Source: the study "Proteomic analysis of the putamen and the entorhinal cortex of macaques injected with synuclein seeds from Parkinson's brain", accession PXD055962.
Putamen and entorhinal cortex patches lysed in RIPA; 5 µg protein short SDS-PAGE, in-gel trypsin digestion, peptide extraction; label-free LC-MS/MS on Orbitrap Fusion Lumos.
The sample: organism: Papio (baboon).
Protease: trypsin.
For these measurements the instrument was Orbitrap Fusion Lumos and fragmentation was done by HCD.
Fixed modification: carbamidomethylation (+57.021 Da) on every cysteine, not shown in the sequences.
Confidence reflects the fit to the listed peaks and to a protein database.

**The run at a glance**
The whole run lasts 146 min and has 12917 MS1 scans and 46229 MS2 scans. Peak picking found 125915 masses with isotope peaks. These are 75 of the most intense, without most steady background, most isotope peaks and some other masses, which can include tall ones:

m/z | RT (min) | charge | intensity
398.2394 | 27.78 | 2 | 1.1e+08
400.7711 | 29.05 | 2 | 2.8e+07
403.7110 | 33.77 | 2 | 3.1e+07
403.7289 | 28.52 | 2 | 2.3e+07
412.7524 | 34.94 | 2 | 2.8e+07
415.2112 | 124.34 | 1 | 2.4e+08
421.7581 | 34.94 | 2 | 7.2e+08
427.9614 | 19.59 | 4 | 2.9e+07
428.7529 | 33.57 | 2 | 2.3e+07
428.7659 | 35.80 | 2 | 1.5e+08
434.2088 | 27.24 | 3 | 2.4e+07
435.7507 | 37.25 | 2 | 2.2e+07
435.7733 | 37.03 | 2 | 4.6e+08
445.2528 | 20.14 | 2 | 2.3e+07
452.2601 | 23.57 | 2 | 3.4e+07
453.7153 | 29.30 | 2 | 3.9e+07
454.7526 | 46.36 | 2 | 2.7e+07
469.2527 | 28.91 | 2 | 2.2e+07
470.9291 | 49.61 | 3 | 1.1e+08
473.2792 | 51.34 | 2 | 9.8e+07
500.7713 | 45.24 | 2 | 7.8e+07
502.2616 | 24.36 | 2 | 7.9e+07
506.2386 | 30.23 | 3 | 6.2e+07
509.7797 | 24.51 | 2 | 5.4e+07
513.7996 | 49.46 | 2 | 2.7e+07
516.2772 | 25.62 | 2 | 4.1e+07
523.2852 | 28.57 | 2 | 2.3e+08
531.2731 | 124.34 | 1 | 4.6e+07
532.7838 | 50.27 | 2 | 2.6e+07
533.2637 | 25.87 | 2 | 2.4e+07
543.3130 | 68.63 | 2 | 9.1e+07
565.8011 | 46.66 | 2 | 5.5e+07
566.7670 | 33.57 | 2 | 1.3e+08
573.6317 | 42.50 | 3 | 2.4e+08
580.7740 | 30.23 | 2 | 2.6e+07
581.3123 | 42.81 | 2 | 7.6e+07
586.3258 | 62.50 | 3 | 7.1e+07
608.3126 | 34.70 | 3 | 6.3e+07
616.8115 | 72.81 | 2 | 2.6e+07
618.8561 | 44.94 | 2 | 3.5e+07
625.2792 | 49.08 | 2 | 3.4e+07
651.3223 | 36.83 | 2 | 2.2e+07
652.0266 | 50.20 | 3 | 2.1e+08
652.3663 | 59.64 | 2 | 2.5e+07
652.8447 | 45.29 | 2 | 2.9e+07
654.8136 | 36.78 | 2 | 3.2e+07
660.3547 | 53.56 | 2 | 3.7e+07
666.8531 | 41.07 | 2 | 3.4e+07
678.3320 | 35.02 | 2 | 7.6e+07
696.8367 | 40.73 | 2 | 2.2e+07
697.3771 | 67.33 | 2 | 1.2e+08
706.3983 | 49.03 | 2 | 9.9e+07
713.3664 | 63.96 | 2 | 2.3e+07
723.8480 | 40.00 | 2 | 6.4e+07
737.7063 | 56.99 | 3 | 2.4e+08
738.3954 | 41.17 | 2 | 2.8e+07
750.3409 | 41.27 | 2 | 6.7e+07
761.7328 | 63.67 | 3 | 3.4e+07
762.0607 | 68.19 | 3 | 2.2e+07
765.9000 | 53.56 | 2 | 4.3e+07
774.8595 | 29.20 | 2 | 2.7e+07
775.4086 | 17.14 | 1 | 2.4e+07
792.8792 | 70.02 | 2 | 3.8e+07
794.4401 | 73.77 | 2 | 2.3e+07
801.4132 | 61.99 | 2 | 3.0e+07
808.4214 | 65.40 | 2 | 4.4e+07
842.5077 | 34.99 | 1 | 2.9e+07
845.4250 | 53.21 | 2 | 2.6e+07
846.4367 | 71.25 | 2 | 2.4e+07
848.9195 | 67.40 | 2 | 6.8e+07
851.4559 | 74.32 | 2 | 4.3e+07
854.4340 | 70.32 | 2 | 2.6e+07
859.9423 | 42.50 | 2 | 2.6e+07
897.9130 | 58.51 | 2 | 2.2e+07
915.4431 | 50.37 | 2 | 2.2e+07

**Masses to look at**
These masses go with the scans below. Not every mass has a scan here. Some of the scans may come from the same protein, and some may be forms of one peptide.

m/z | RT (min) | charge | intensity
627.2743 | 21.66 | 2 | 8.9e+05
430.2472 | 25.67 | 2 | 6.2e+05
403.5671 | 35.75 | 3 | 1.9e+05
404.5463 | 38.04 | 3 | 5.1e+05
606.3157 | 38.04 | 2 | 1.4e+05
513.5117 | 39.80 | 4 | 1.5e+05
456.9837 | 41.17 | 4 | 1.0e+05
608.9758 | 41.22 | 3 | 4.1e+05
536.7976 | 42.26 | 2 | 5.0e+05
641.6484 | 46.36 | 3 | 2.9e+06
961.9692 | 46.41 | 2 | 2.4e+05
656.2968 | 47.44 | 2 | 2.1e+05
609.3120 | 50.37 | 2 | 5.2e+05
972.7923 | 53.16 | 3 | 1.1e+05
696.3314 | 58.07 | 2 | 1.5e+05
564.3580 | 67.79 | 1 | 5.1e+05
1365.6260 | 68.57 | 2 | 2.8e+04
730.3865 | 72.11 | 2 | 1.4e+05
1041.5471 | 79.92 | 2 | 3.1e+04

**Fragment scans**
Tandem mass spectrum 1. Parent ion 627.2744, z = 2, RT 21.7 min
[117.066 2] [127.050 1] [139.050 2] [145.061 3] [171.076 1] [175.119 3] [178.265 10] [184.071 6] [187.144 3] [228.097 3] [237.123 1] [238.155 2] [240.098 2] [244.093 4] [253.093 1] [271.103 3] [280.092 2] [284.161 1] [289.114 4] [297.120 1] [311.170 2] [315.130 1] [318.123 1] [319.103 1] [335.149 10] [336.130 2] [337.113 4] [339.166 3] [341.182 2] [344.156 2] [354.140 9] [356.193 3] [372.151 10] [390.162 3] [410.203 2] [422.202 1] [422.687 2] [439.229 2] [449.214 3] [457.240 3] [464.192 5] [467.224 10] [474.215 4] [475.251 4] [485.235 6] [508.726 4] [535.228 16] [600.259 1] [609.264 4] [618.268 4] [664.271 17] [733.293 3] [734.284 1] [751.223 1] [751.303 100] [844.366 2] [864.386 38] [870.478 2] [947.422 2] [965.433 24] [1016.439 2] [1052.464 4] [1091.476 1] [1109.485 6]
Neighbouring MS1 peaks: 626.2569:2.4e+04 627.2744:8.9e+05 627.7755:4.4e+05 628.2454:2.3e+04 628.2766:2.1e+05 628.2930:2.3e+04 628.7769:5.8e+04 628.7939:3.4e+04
Ranked matches:
1) GSGSTISEAECR 99%
Protein: PHD finger protein 24 (PHF24, A0A096P197, Papio anubis)
Assignments: {"751.303": "y6", "864.386": "y7", "965.433": "y8", "664.271": "y5", "535.228": "y4", "372.151": "b5-H2O", "335.149": "y2", "485.235": "b6-H2O", "184.071": "b3-H2O", "1109.485": "y10", "464.192": "y3", "1052.464": "y9", "289.114": "b4", "618.268": "precursor-H2O(2+)", "474.215": "y8-H2O(2+)", "271.103": "b4-H2O", "733.293": "y6-H2O", "175.119": "y1", "145.061": "b2", "390.162": "b5", "117.066": "a2", "947.422": "y8-H2O", "127.050": "b2-H2O", "1091.476": "y10-H2O", "318.123": "y2-NH3"}

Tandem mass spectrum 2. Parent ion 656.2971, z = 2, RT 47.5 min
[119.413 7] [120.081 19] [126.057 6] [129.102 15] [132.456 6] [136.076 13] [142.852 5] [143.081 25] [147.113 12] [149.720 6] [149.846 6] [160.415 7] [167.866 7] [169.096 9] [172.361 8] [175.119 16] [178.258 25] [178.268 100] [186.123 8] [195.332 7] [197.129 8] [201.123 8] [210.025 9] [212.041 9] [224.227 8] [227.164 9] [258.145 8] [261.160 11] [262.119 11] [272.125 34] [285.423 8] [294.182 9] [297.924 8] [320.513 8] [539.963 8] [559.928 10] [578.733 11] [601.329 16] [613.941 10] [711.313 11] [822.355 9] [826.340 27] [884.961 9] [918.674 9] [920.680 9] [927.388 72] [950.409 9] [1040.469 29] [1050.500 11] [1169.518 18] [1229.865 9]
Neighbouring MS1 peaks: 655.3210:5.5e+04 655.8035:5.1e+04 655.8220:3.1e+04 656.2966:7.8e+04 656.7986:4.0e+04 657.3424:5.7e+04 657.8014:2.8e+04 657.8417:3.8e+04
Ranked matches:
1) AAELTDEEFMR 99%
Protein: Protein bassoon (A0A096NDF4, Papio anubis)
Assignments: {"927.388": "y7", "272.125": "b3", "1040.469": "y8", "826.340": "y6", "143.081": "b2", "120.081": "immonium F", "1169.518": "y9", "175.119": "y1", "711.313": "y5"}

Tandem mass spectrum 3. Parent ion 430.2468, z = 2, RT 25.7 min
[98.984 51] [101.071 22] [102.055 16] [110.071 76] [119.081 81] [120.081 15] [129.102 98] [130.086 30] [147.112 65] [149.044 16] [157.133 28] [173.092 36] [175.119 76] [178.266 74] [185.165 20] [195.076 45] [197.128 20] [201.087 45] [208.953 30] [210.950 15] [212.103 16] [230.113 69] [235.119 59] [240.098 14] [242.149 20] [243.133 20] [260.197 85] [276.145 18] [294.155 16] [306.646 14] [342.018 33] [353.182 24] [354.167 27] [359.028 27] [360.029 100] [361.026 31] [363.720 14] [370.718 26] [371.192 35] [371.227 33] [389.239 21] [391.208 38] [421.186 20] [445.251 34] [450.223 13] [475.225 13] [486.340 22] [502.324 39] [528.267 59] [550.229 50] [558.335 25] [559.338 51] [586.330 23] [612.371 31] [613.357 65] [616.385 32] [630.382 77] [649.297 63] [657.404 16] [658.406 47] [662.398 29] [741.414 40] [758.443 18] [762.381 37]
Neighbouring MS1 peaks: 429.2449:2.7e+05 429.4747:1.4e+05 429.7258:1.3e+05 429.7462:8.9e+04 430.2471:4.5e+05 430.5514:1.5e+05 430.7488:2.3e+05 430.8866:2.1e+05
Ranked matches:
1) TQQLEIK 80%
2) TQQLELK 15%
The I/L forms fit the peaks equally well.
Protein: Growth arrest-specific protein 7 (GAS7, A0A2I3MEC7, Papio anubis)
Assignments (best match): {"129.102": "y1-H2O", "260.197": "y2", "630.382": "y5", "230.113": "b2", "147.112": "y1", "613.357": "y5-NH3", "741.414": "y6-NH3", "502.324": "y4", "371.192": "internal-QLE", "371.227": "y3-H2O", "612.371": "y5-H2O", "130.086": "y1-NH3", "370.718": "y6-H2O(2+)", "353.182": "internal-QLE-H2O", "101.071": "immonium Q", "389.239": "y3", "758.443": "y6", "102.055": "immonium E", "212.103": "b2-H2O"}
Probable second peptide in the scan: GVHPHIVEMDR, 3+, precursor 430.55. Ions: y1 175.119, b3 294.155, b4 391.208, y3 421.186, b5 528.267, y4 550.229, y5 649.297, y6 762.381

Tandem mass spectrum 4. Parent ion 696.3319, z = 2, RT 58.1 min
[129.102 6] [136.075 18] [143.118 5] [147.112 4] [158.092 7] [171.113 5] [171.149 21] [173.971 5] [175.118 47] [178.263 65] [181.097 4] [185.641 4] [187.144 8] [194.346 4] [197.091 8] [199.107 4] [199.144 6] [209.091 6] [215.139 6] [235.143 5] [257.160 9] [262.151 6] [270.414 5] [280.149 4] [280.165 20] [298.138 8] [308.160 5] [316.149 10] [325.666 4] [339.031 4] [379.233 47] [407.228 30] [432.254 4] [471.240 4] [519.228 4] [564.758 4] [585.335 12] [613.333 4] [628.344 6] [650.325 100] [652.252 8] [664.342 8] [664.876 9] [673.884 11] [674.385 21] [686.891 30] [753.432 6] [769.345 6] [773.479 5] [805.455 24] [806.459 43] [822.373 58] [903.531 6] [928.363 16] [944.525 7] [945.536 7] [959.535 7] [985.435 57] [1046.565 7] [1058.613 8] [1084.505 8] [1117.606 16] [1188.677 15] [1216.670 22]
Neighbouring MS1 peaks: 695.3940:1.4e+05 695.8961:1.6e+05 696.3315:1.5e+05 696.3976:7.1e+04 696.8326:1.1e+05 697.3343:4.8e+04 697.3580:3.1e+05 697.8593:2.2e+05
Ranked matches:
1) [-17.0265]-QPVVYGDPYQSR 99%
Protein: Protein bassoon (A0A096NDF4, Papio anubis)
Assignments: {"650.325": "y5", "822.373": "y7", "985.435": "y8", "379.233": "a4", "175.118": "y1", "407.228": "b4", "280.165": "a3", "136.075": "immonium Y", "1084.505": "y9", "158.092": "y1-NH3", "262.151": "y2", "209.091": "b2", "308.160": "b3", "181.097": "a2"}

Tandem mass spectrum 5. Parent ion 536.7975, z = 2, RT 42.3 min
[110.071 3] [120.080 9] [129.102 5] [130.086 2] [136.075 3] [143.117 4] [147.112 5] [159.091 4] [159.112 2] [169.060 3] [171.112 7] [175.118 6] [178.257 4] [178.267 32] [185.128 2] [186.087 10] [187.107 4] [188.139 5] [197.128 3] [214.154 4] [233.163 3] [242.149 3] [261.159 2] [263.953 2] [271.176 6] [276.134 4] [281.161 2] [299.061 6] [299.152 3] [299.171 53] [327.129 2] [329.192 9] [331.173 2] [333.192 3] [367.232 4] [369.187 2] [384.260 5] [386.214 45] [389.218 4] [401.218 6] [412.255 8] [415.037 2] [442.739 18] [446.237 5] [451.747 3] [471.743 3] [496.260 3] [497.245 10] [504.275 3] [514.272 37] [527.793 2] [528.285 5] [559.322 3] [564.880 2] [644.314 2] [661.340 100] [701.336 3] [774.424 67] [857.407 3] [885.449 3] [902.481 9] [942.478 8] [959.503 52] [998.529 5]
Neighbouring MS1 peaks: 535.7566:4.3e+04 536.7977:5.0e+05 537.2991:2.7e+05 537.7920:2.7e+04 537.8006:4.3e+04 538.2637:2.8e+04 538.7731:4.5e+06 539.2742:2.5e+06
Ranked matches:
1) IGQLFQGPGR 99%
Protein: Protein bassoon (A0A096NDF4, Papio anubis)
Assignments: {"661.340": "y6", "774.424": "y7", "299.171": "b3", "959.503": "y9", "386.214": "y4", "514.272": "y5", "497.245": "y5-NH3", "186.087": "internal-GQ", "329.192": "y3", "120.080": "immonium F", "902.481": "y8", "942.478": "y9-NH3", "412.255": "b4", "171.112": "b2", "175.118": "y1", "271.176": "a3", "384.260": "a4", "446.237": "internal-GQLF", "528.285": "precursor-NH3(2+)", "143.117": "a2", "389.218": "internal-QLF", "276.134": "internal-FQ", "214.154": "internal-QL-CO", "233.163": "internal-LF-CO", "471.743": "y9-NH3(2+)", "242.149": "internal-QL", "885.449": "y8-NH3", "451.747": "y8(2+)", "559.322": "b5", "331.173": "y6(2+)", "369.187": "y4-NH3", "527.793": "precursor-H2O(2+)", "261.159": "internal-LF", "281.161": "b3-H2O", "644.314": "y6-NH3"}

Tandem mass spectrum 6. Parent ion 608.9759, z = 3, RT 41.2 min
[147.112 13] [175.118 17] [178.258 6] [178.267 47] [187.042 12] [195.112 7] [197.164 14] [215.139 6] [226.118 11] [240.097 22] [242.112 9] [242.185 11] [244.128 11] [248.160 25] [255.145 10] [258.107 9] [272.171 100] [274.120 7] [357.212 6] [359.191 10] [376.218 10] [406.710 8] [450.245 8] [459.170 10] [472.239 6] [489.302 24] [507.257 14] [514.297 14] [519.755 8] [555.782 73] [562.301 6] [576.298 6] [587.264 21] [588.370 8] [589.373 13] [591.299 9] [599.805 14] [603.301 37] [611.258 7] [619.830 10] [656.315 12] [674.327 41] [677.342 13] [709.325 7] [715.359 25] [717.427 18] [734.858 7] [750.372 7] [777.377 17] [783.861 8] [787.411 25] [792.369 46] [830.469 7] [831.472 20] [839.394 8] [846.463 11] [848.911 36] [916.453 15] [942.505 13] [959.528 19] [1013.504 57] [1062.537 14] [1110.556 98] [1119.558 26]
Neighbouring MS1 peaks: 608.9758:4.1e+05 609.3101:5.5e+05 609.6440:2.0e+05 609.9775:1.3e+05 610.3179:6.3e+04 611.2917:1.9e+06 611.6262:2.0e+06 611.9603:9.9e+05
Ranked matches:
1) KLDDDKPPEICLEPR 99%
Protein: PHD finger protein 24 (PHF24, A0A096P197, Papio anubis)
Assignments: {"272.171": "y2", "1110.556": "y9", "555.782": "y9(2+)", "1013.504": "y8", "792.369": "y13(2+)", "674.327": "y5", "603.301": "precursor-NH3(3+)", "848.911": "y14(2+)", "715.359": "b6", "787.411": "y6", "587.264": "b5", "175.118": "y1", "777.377": "b13(2+)", "916.453": "y7", "514.297": "y4", "507.257": "y8(2+)", "677.342": "y11(2+)", "656.315": "b11(2+)", "244.128": "internal-DK", "242.185": "b2", "255.145": "y2-NH3", "619.830": "y10(2+)", "459.170": "internal-LDDD", "519.755": "b9(2+)", "406.710": "b7(2+)", "783.861": "y13-NH3(2+)", "195.112": "internal-PP", "274.120": "internal-IC", "734.858": "y12(2+)", "576.298": "b10(2+)", "472.239": "b4", "357.212": "b3"}

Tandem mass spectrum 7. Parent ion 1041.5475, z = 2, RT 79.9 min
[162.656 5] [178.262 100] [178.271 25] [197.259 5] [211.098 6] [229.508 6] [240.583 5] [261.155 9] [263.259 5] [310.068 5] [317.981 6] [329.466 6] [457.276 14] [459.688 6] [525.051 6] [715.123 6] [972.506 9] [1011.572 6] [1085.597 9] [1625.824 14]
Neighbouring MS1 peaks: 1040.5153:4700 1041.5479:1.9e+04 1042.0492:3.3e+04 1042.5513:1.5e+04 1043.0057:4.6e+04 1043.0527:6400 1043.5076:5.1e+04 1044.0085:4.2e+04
Ranked matches:
1) [-17.0265]-QLLLTEGPHLYYVDPVNK 60%
Protein: 3-phosphoinositide-dependent protein kinase 1 (PDPK1, A0A096MU06, Papio anubis), if the peptide is right
Assignments: {"457.276": "y4", "1625.824": "b14", "972.506": "b9", "261.155": "y2", "1085.597": "b10"}

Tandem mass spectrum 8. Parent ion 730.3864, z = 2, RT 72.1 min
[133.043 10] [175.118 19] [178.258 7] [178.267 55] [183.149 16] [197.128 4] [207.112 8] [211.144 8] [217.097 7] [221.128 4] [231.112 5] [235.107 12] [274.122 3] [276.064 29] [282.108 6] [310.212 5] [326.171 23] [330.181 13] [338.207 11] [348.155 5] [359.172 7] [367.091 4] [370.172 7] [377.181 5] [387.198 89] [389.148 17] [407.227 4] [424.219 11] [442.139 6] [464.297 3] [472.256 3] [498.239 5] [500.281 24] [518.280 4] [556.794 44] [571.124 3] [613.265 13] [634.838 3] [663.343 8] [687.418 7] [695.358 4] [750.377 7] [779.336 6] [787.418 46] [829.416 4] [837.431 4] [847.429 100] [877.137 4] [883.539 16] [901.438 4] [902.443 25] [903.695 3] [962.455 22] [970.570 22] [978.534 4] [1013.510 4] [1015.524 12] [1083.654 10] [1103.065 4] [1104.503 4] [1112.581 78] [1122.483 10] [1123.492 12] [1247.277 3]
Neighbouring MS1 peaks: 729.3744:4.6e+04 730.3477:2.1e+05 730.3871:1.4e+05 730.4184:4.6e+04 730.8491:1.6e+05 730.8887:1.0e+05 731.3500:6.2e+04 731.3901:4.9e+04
Ranked matches:
1) FSIPLDPTALEEK 99%
Protein: Synaptotagmin-12 (SYT12, A0A096N5Y7, Papio anubis)
Assignments: {"1112.581": "y10", "787.418": "y7", "556.794": "y10(2+)", "902.443": "y8", "326.171": "internal-PLD", "330.181": "b3-H2O", "1015.524": "y9", "235.107": "b2", "207.112": "a2", "217.097": "b2-H2O", "518.280": "y4"}

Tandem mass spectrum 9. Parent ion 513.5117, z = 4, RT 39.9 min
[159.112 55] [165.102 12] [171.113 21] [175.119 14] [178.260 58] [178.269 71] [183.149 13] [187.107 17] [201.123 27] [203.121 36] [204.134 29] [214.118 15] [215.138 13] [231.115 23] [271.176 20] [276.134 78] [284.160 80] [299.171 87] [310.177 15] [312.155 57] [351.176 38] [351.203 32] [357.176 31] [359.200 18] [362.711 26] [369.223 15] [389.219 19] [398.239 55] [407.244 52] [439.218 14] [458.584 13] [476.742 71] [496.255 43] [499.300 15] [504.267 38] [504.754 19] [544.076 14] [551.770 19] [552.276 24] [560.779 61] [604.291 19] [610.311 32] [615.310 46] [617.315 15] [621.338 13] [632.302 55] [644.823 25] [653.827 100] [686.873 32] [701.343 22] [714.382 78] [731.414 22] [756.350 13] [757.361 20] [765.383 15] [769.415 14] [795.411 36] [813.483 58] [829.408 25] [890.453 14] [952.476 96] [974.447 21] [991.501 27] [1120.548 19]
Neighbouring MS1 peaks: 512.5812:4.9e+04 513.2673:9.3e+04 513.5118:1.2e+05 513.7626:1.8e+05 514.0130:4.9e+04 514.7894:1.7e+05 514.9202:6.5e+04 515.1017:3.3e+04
Ranked matches:
1) FQIQDISVETEDNKEKK 99%
Protein: Spectrin beta chain (SPTBN1, A0A096NAR9, Papio anubis)
Assignments: {"653.827": "y11(2+)", "952.476": "y16(2+)", "276.134": "b2", "476.742": "y16(4+)", "560.779": "y9(2+)", "632.302": "b5", "496.255": "y8(2+)", "610.311": "y10(2+)", "357.176": "internal-IQD", "991.501": "y8", "644.823": "y11-H2O(2+)", "552.276": "y9-H2O(2+) iso1", "551.770": "y9-H2O(2+)", "389.219": "b3", "1120.548": "y9", "890.453": "y7"}

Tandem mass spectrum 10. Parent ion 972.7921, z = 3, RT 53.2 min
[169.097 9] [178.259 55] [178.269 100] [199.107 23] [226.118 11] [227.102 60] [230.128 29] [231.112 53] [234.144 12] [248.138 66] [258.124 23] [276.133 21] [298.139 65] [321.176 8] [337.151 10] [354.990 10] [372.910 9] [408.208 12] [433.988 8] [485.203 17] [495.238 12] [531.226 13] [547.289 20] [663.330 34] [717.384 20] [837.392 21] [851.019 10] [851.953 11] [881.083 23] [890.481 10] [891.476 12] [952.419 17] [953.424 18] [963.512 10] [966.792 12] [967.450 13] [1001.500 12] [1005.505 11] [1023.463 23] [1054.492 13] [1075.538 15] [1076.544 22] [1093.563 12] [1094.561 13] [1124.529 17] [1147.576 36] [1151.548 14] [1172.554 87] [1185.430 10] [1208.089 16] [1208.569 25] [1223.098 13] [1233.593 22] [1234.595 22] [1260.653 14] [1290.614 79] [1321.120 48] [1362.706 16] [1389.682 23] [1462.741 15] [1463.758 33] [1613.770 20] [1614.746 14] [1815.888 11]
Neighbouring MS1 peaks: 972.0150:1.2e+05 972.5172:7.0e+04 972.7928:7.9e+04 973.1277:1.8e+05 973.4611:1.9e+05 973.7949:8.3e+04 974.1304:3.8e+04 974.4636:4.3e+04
Ranked matches:
1) QFPEAPSCSVSISHVGPIADSSPASSSSK 99%
Protein: PHD finger protein 24 (PHF24, A0A096P197, Papio anubis)
Assignments: {"1172.554": "y24(2+)", "1290.614": "y14", "248.138": "a2", "298.139": "internal-PEA", "1321.120": "y27(2+)", "663.330": "y7", "258.124": "b2-H2O", "1389.682": "y15", "1023.463": "y11", "881.083": "y27(3+)", "1234.595": "y13 iso1", "1233.593": "y13", "837.392": "y9", "276.133": "b2", "1613.770": "y17", "953.424": "y10 iso1", "952.419": "y10", "485.203": "b4-NH3", "408.208": "y4", "495.238": "y5", "966.792": "precursor-H2O(3+)", "234.144": "y2", "321.176": "y3"}

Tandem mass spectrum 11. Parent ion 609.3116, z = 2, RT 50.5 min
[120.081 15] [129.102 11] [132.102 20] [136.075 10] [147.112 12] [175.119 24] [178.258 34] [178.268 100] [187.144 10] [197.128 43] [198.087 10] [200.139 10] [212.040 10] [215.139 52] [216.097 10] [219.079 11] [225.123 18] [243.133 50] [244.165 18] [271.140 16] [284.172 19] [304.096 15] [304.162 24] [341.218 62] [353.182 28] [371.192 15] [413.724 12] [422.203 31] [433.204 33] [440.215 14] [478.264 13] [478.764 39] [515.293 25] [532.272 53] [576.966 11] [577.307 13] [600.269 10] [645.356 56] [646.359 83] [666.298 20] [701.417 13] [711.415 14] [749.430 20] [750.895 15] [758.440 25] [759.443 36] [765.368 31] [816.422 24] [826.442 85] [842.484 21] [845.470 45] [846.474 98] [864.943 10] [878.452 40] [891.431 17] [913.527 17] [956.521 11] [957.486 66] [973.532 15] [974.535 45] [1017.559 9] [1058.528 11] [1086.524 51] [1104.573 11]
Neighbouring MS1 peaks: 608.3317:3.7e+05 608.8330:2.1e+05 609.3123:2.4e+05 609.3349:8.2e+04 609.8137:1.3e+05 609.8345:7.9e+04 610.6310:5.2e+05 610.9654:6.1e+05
Ranked matches:
1) TGSIRPVDMEI 98%
Protein: Growth arrest-specific protein 7 (GAS7, A0A2I3MEC7, Papio anubis)
Assignments: {"826.442": "b8", "957.486": "b9", "1086.524": "b10", "243.133": "y2-H2O", "515.293": "b5", "132.102": "y1", "711.415": "b7", "413.724": "b8(2+)", "1058.528": "a10"}

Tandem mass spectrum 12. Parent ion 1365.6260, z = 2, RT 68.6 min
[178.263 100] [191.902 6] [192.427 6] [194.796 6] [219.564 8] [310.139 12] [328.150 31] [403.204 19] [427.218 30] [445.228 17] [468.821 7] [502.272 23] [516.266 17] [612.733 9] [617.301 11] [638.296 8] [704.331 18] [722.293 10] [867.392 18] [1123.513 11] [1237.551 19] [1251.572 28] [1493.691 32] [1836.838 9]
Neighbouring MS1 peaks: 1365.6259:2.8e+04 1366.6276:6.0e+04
Ranked matches:
1) [+42.0106]-TTTVATDYDNIEIQQQYSDVNNR 90%
Protein: Spectrin beta chain (SPTBN1, A0A096NAR9, Papio anubis)
Assignments: {"1493.691": "y12", "328.150": "b3-H2O", "427.218": "b4-H2O", "1251.572": "y10", "502.272": "y4", "1237.551": "b11", "403.204": "y3", "867.392": "y7", "704.331": "y6", "516.266": "b5", "445.228": "b4", "1123.513": "y9", "617.301": "y5"}

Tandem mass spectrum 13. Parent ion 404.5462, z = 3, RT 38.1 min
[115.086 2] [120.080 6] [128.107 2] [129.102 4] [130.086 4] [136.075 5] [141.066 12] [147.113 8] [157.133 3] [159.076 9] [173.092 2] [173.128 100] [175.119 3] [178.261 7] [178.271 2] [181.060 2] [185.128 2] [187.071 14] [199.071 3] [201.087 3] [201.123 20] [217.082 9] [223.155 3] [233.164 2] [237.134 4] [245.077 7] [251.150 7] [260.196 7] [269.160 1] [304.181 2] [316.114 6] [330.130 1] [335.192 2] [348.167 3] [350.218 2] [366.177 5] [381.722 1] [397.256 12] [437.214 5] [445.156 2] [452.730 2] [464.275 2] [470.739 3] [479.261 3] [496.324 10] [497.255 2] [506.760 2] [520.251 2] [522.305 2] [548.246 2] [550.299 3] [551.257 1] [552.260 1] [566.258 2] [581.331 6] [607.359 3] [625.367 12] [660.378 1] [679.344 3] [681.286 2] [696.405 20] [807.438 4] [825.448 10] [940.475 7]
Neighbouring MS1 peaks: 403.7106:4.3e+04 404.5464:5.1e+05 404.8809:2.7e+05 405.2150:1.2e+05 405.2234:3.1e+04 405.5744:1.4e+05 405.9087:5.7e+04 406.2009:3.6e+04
Ranked matches:
1) SLADEAEVHLK 99%
Protein: Growth arrest-specific protein 7 (GAS7, A0A2I3MEC7, Papio anubis)
Assignments: {"173.128": "a2", "696.405": "y6", "201.123": "b2", "187.071": "internal-AD", "625.367": "y5", "397.256": "y3", "496.324": "y4", "825.448": "y7", "159.076": "internal-AD-CO", "217.082": "internal-DE-CO", "147.113": "y1", "260.196": "y2", "245.077": "internal-DE", "940.475": "y8", "251.150": "internal-HL", "316.114": "internal-ADE", "437.214": "internal-AEVH", "366.177": "internal-EVH", "237.134": "internal-VH", "130.086": "y1-NH3", "129.102": "y1-H2O", "807.438": "y7-H2O", "479.261": "internal-EVHL", "470.739": "y8(2+)", "607.359": "y5-H2O", "223.155": "internal-HL-CO", "157.133": "internal-LA-CO", "201.087": "internal-EA", "348.167": "internal-EVH-H2O", "185.128": "internal-LA", "304.181": "y5-H2O(2+)", "350.218": "internal-VHL", "497.255": "y9-H2O(2+)", "445.156": "internal-DEAE", "173.092": "internal-EA-CO", "330.130": "internal-EAE"}

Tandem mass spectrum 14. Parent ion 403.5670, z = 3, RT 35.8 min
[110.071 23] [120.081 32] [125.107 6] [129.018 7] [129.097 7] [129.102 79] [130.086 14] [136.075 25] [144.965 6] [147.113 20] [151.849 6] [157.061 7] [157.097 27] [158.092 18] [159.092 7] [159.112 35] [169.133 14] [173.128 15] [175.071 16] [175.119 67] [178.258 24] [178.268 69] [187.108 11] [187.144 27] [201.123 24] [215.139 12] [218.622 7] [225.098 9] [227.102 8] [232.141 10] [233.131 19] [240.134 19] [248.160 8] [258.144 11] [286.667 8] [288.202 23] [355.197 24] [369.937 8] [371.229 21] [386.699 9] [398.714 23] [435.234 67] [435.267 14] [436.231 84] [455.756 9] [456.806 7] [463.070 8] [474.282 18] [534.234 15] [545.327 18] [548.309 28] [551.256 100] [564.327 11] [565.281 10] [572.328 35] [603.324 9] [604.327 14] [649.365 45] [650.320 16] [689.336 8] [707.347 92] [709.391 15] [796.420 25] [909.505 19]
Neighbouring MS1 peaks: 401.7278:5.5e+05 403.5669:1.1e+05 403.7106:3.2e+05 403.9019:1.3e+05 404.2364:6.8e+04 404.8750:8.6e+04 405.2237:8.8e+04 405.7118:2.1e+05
Ranked matches:
1) LSVLSHHFIR 99%
Protein: GPI inositol-deacylase (PGAP1, A0A096N4H9, Papio anubis)
Assignments: {"175.119": "y1", "572.328": "y4", "120.081": "immonium F", "548.309": "y9(2+)", "796.420": "y6", "355.197": "y5(2+)", "201.123": "b2", "288.202": "y2", "398.714": "y6(2+)", "110.071": "immonium H", "909.505": "y7", "158.092": "y1-NH3", "173.128": "a2", "709.391": "y5", "435.267": "y3", "286.667": "y4(2+)"}

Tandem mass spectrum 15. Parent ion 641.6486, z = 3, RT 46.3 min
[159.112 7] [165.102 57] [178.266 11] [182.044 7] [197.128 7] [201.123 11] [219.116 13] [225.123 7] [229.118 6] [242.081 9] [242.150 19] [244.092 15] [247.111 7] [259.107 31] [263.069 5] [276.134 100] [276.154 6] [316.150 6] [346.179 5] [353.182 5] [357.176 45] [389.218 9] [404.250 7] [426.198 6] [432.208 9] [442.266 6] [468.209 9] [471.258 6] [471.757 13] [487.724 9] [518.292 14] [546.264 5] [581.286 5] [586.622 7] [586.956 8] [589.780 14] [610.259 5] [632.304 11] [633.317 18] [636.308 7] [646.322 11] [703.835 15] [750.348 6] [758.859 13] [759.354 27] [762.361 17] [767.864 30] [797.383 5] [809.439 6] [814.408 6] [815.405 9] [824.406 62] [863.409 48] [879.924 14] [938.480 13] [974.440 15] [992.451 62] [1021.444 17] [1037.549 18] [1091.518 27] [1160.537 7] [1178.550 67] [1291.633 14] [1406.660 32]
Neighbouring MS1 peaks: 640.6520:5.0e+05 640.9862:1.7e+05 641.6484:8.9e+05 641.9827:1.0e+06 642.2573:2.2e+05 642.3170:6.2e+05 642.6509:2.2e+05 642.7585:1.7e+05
Relative to scan 9, this peptide measures about 128.09 Da lighter. Recurring here: scan 9's b2, b3 and b5. Shifted by that mass, divided by the ion's charge: scan 9's y7 to 762.361 (y6 here), y8 to 863.409 (y7 here), y8(2+) to 432.208 (y7(2+) here), y9 to 992.451 (y8 here), y10(2+) to 546.264 (y9(2+) here).
Ranked matches:
1) FQIQDISVETEDNKEK 99%
Protein: Spectrin beta chain (SPTBN1, A0A096NAR9, Papio anubis)
Assignments: {"276.134": "b2", "1178.550": "y10", "992.451": "y8", "863.409": "y7", "357.176": "internal-IQD", "1406.660": "y12", "259.107": "b2-NH3", "767.864": "y13(2+)", "759.354": "y13-NH3(2+)", "1091.518": "y9", "242.150": "internal-QI", "633.317": "y5", "762.361": "y6", "974.440": "y8-H2O", "244.092": "internal-QD", "703.835": "y12(2+)", "1291.633": "y11", "518.292": "y4", "589.780": "y10(2+)", "758.859": "y13-H2O(2+)", "632.304": "b5", "646.322": "y11(2+)", "201.123": "internal-IS", "389.218": "b3", "432.208": "y7(2+)", "487.724": "y8-H2O(2+)", "1160.537": "y10-H2O", "404.250": "y3", "814.408": "b7-H2O", "229.118": "internal-DI", "276.154": "y2", "316.150": "internal-DIS", "546.264": "y9(2+)"}
Probable second peptide in the scan: M[+15.9949]VVESAYEVIK, 2+, precursor 642.33. Ions: b2 247.111, b3 346.179, y7 809.439, y8 938.480, y9 1037.549

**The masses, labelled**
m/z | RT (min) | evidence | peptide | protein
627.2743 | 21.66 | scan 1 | GSGSTISEAECR | PHF24
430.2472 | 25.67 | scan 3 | TQQLEIK (I or L uncertain) | GAS7
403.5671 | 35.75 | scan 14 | LSVLSHHFIR | PGAP1
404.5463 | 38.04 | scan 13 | SLADEAEVHLK | GAS7
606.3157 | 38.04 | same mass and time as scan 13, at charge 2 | SLADEAEVHLK | GAS7
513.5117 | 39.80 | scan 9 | FQIQDISVETEDNKEKK | SPTBN1
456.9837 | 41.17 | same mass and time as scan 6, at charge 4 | KLDDDKPPEICLEPR | PHF24
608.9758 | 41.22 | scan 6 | KLDDDKPPEICLEPR | PHF24
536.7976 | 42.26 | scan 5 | IGQLFQGPGR | Protein bassoon (A0A096NDF4)
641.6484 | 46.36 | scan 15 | FQIQDISVETEDNKEK | SPTBN1
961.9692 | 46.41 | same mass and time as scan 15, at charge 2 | FQIQDISVETEDNKEK | SPTBN1
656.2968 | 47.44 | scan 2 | AAELTDEEFMR | Protein bassoon (A0A096NDF4)
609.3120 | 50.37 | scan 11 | TGSIRPVDMEI | GAS7
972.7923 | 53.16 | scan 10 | QFPEAPSCSVSISHVGPIADSSPASSSSK | PHF24
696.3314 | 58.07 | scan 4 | [-17.0265]-QPVVYGDPYQSR | Protein bassoon (A0A096NDF4)
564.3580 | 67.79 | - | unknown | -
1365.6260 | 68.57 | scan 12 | [+42.0106]-TTTVATDYDNIEIQQQYSDVNNR | SPTBN1
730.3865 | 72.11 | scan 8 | FSIPLDPTALEEK | SYT12
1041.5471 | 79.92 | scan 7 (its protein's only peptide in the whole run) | [-17.0265]-QLLLTEGPHLYYVDPVNK (uncertain) | PDPK1, if the peptide is right (rests on one peptide)

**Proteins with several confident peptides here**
- Scans 1, 6 and 10: 3 peptides of PHD finger protein 24 (PHF24, A0A096P197, Papio anubis). These scans cover residues 164-178, 360-371 and 381-409 of its 454 residues.
- Scans 2, 4 and 5: 3 peptides of Protein bassoon (A0A096NDF4, Papio anubis). These scans cover residues 185-195, 1100-1111 and 1354-1363 of its 2248 residues.
- Scans 3, 11 and 13: 3 peptides of Growth arrest-specific protein 7 (GAS7, A0A2I3MEC7, Papio anubis). These scans cover residues 281-291, 354-360 and 466-476 of its 476 residues.
- Scans 9, 12 and 15: 3 peptides of Spectrin beta chain (SPTBN1, A0A096NAR9, Papio anubis). These scans cover residues 2-24 and 157-173 of its 2364 residues.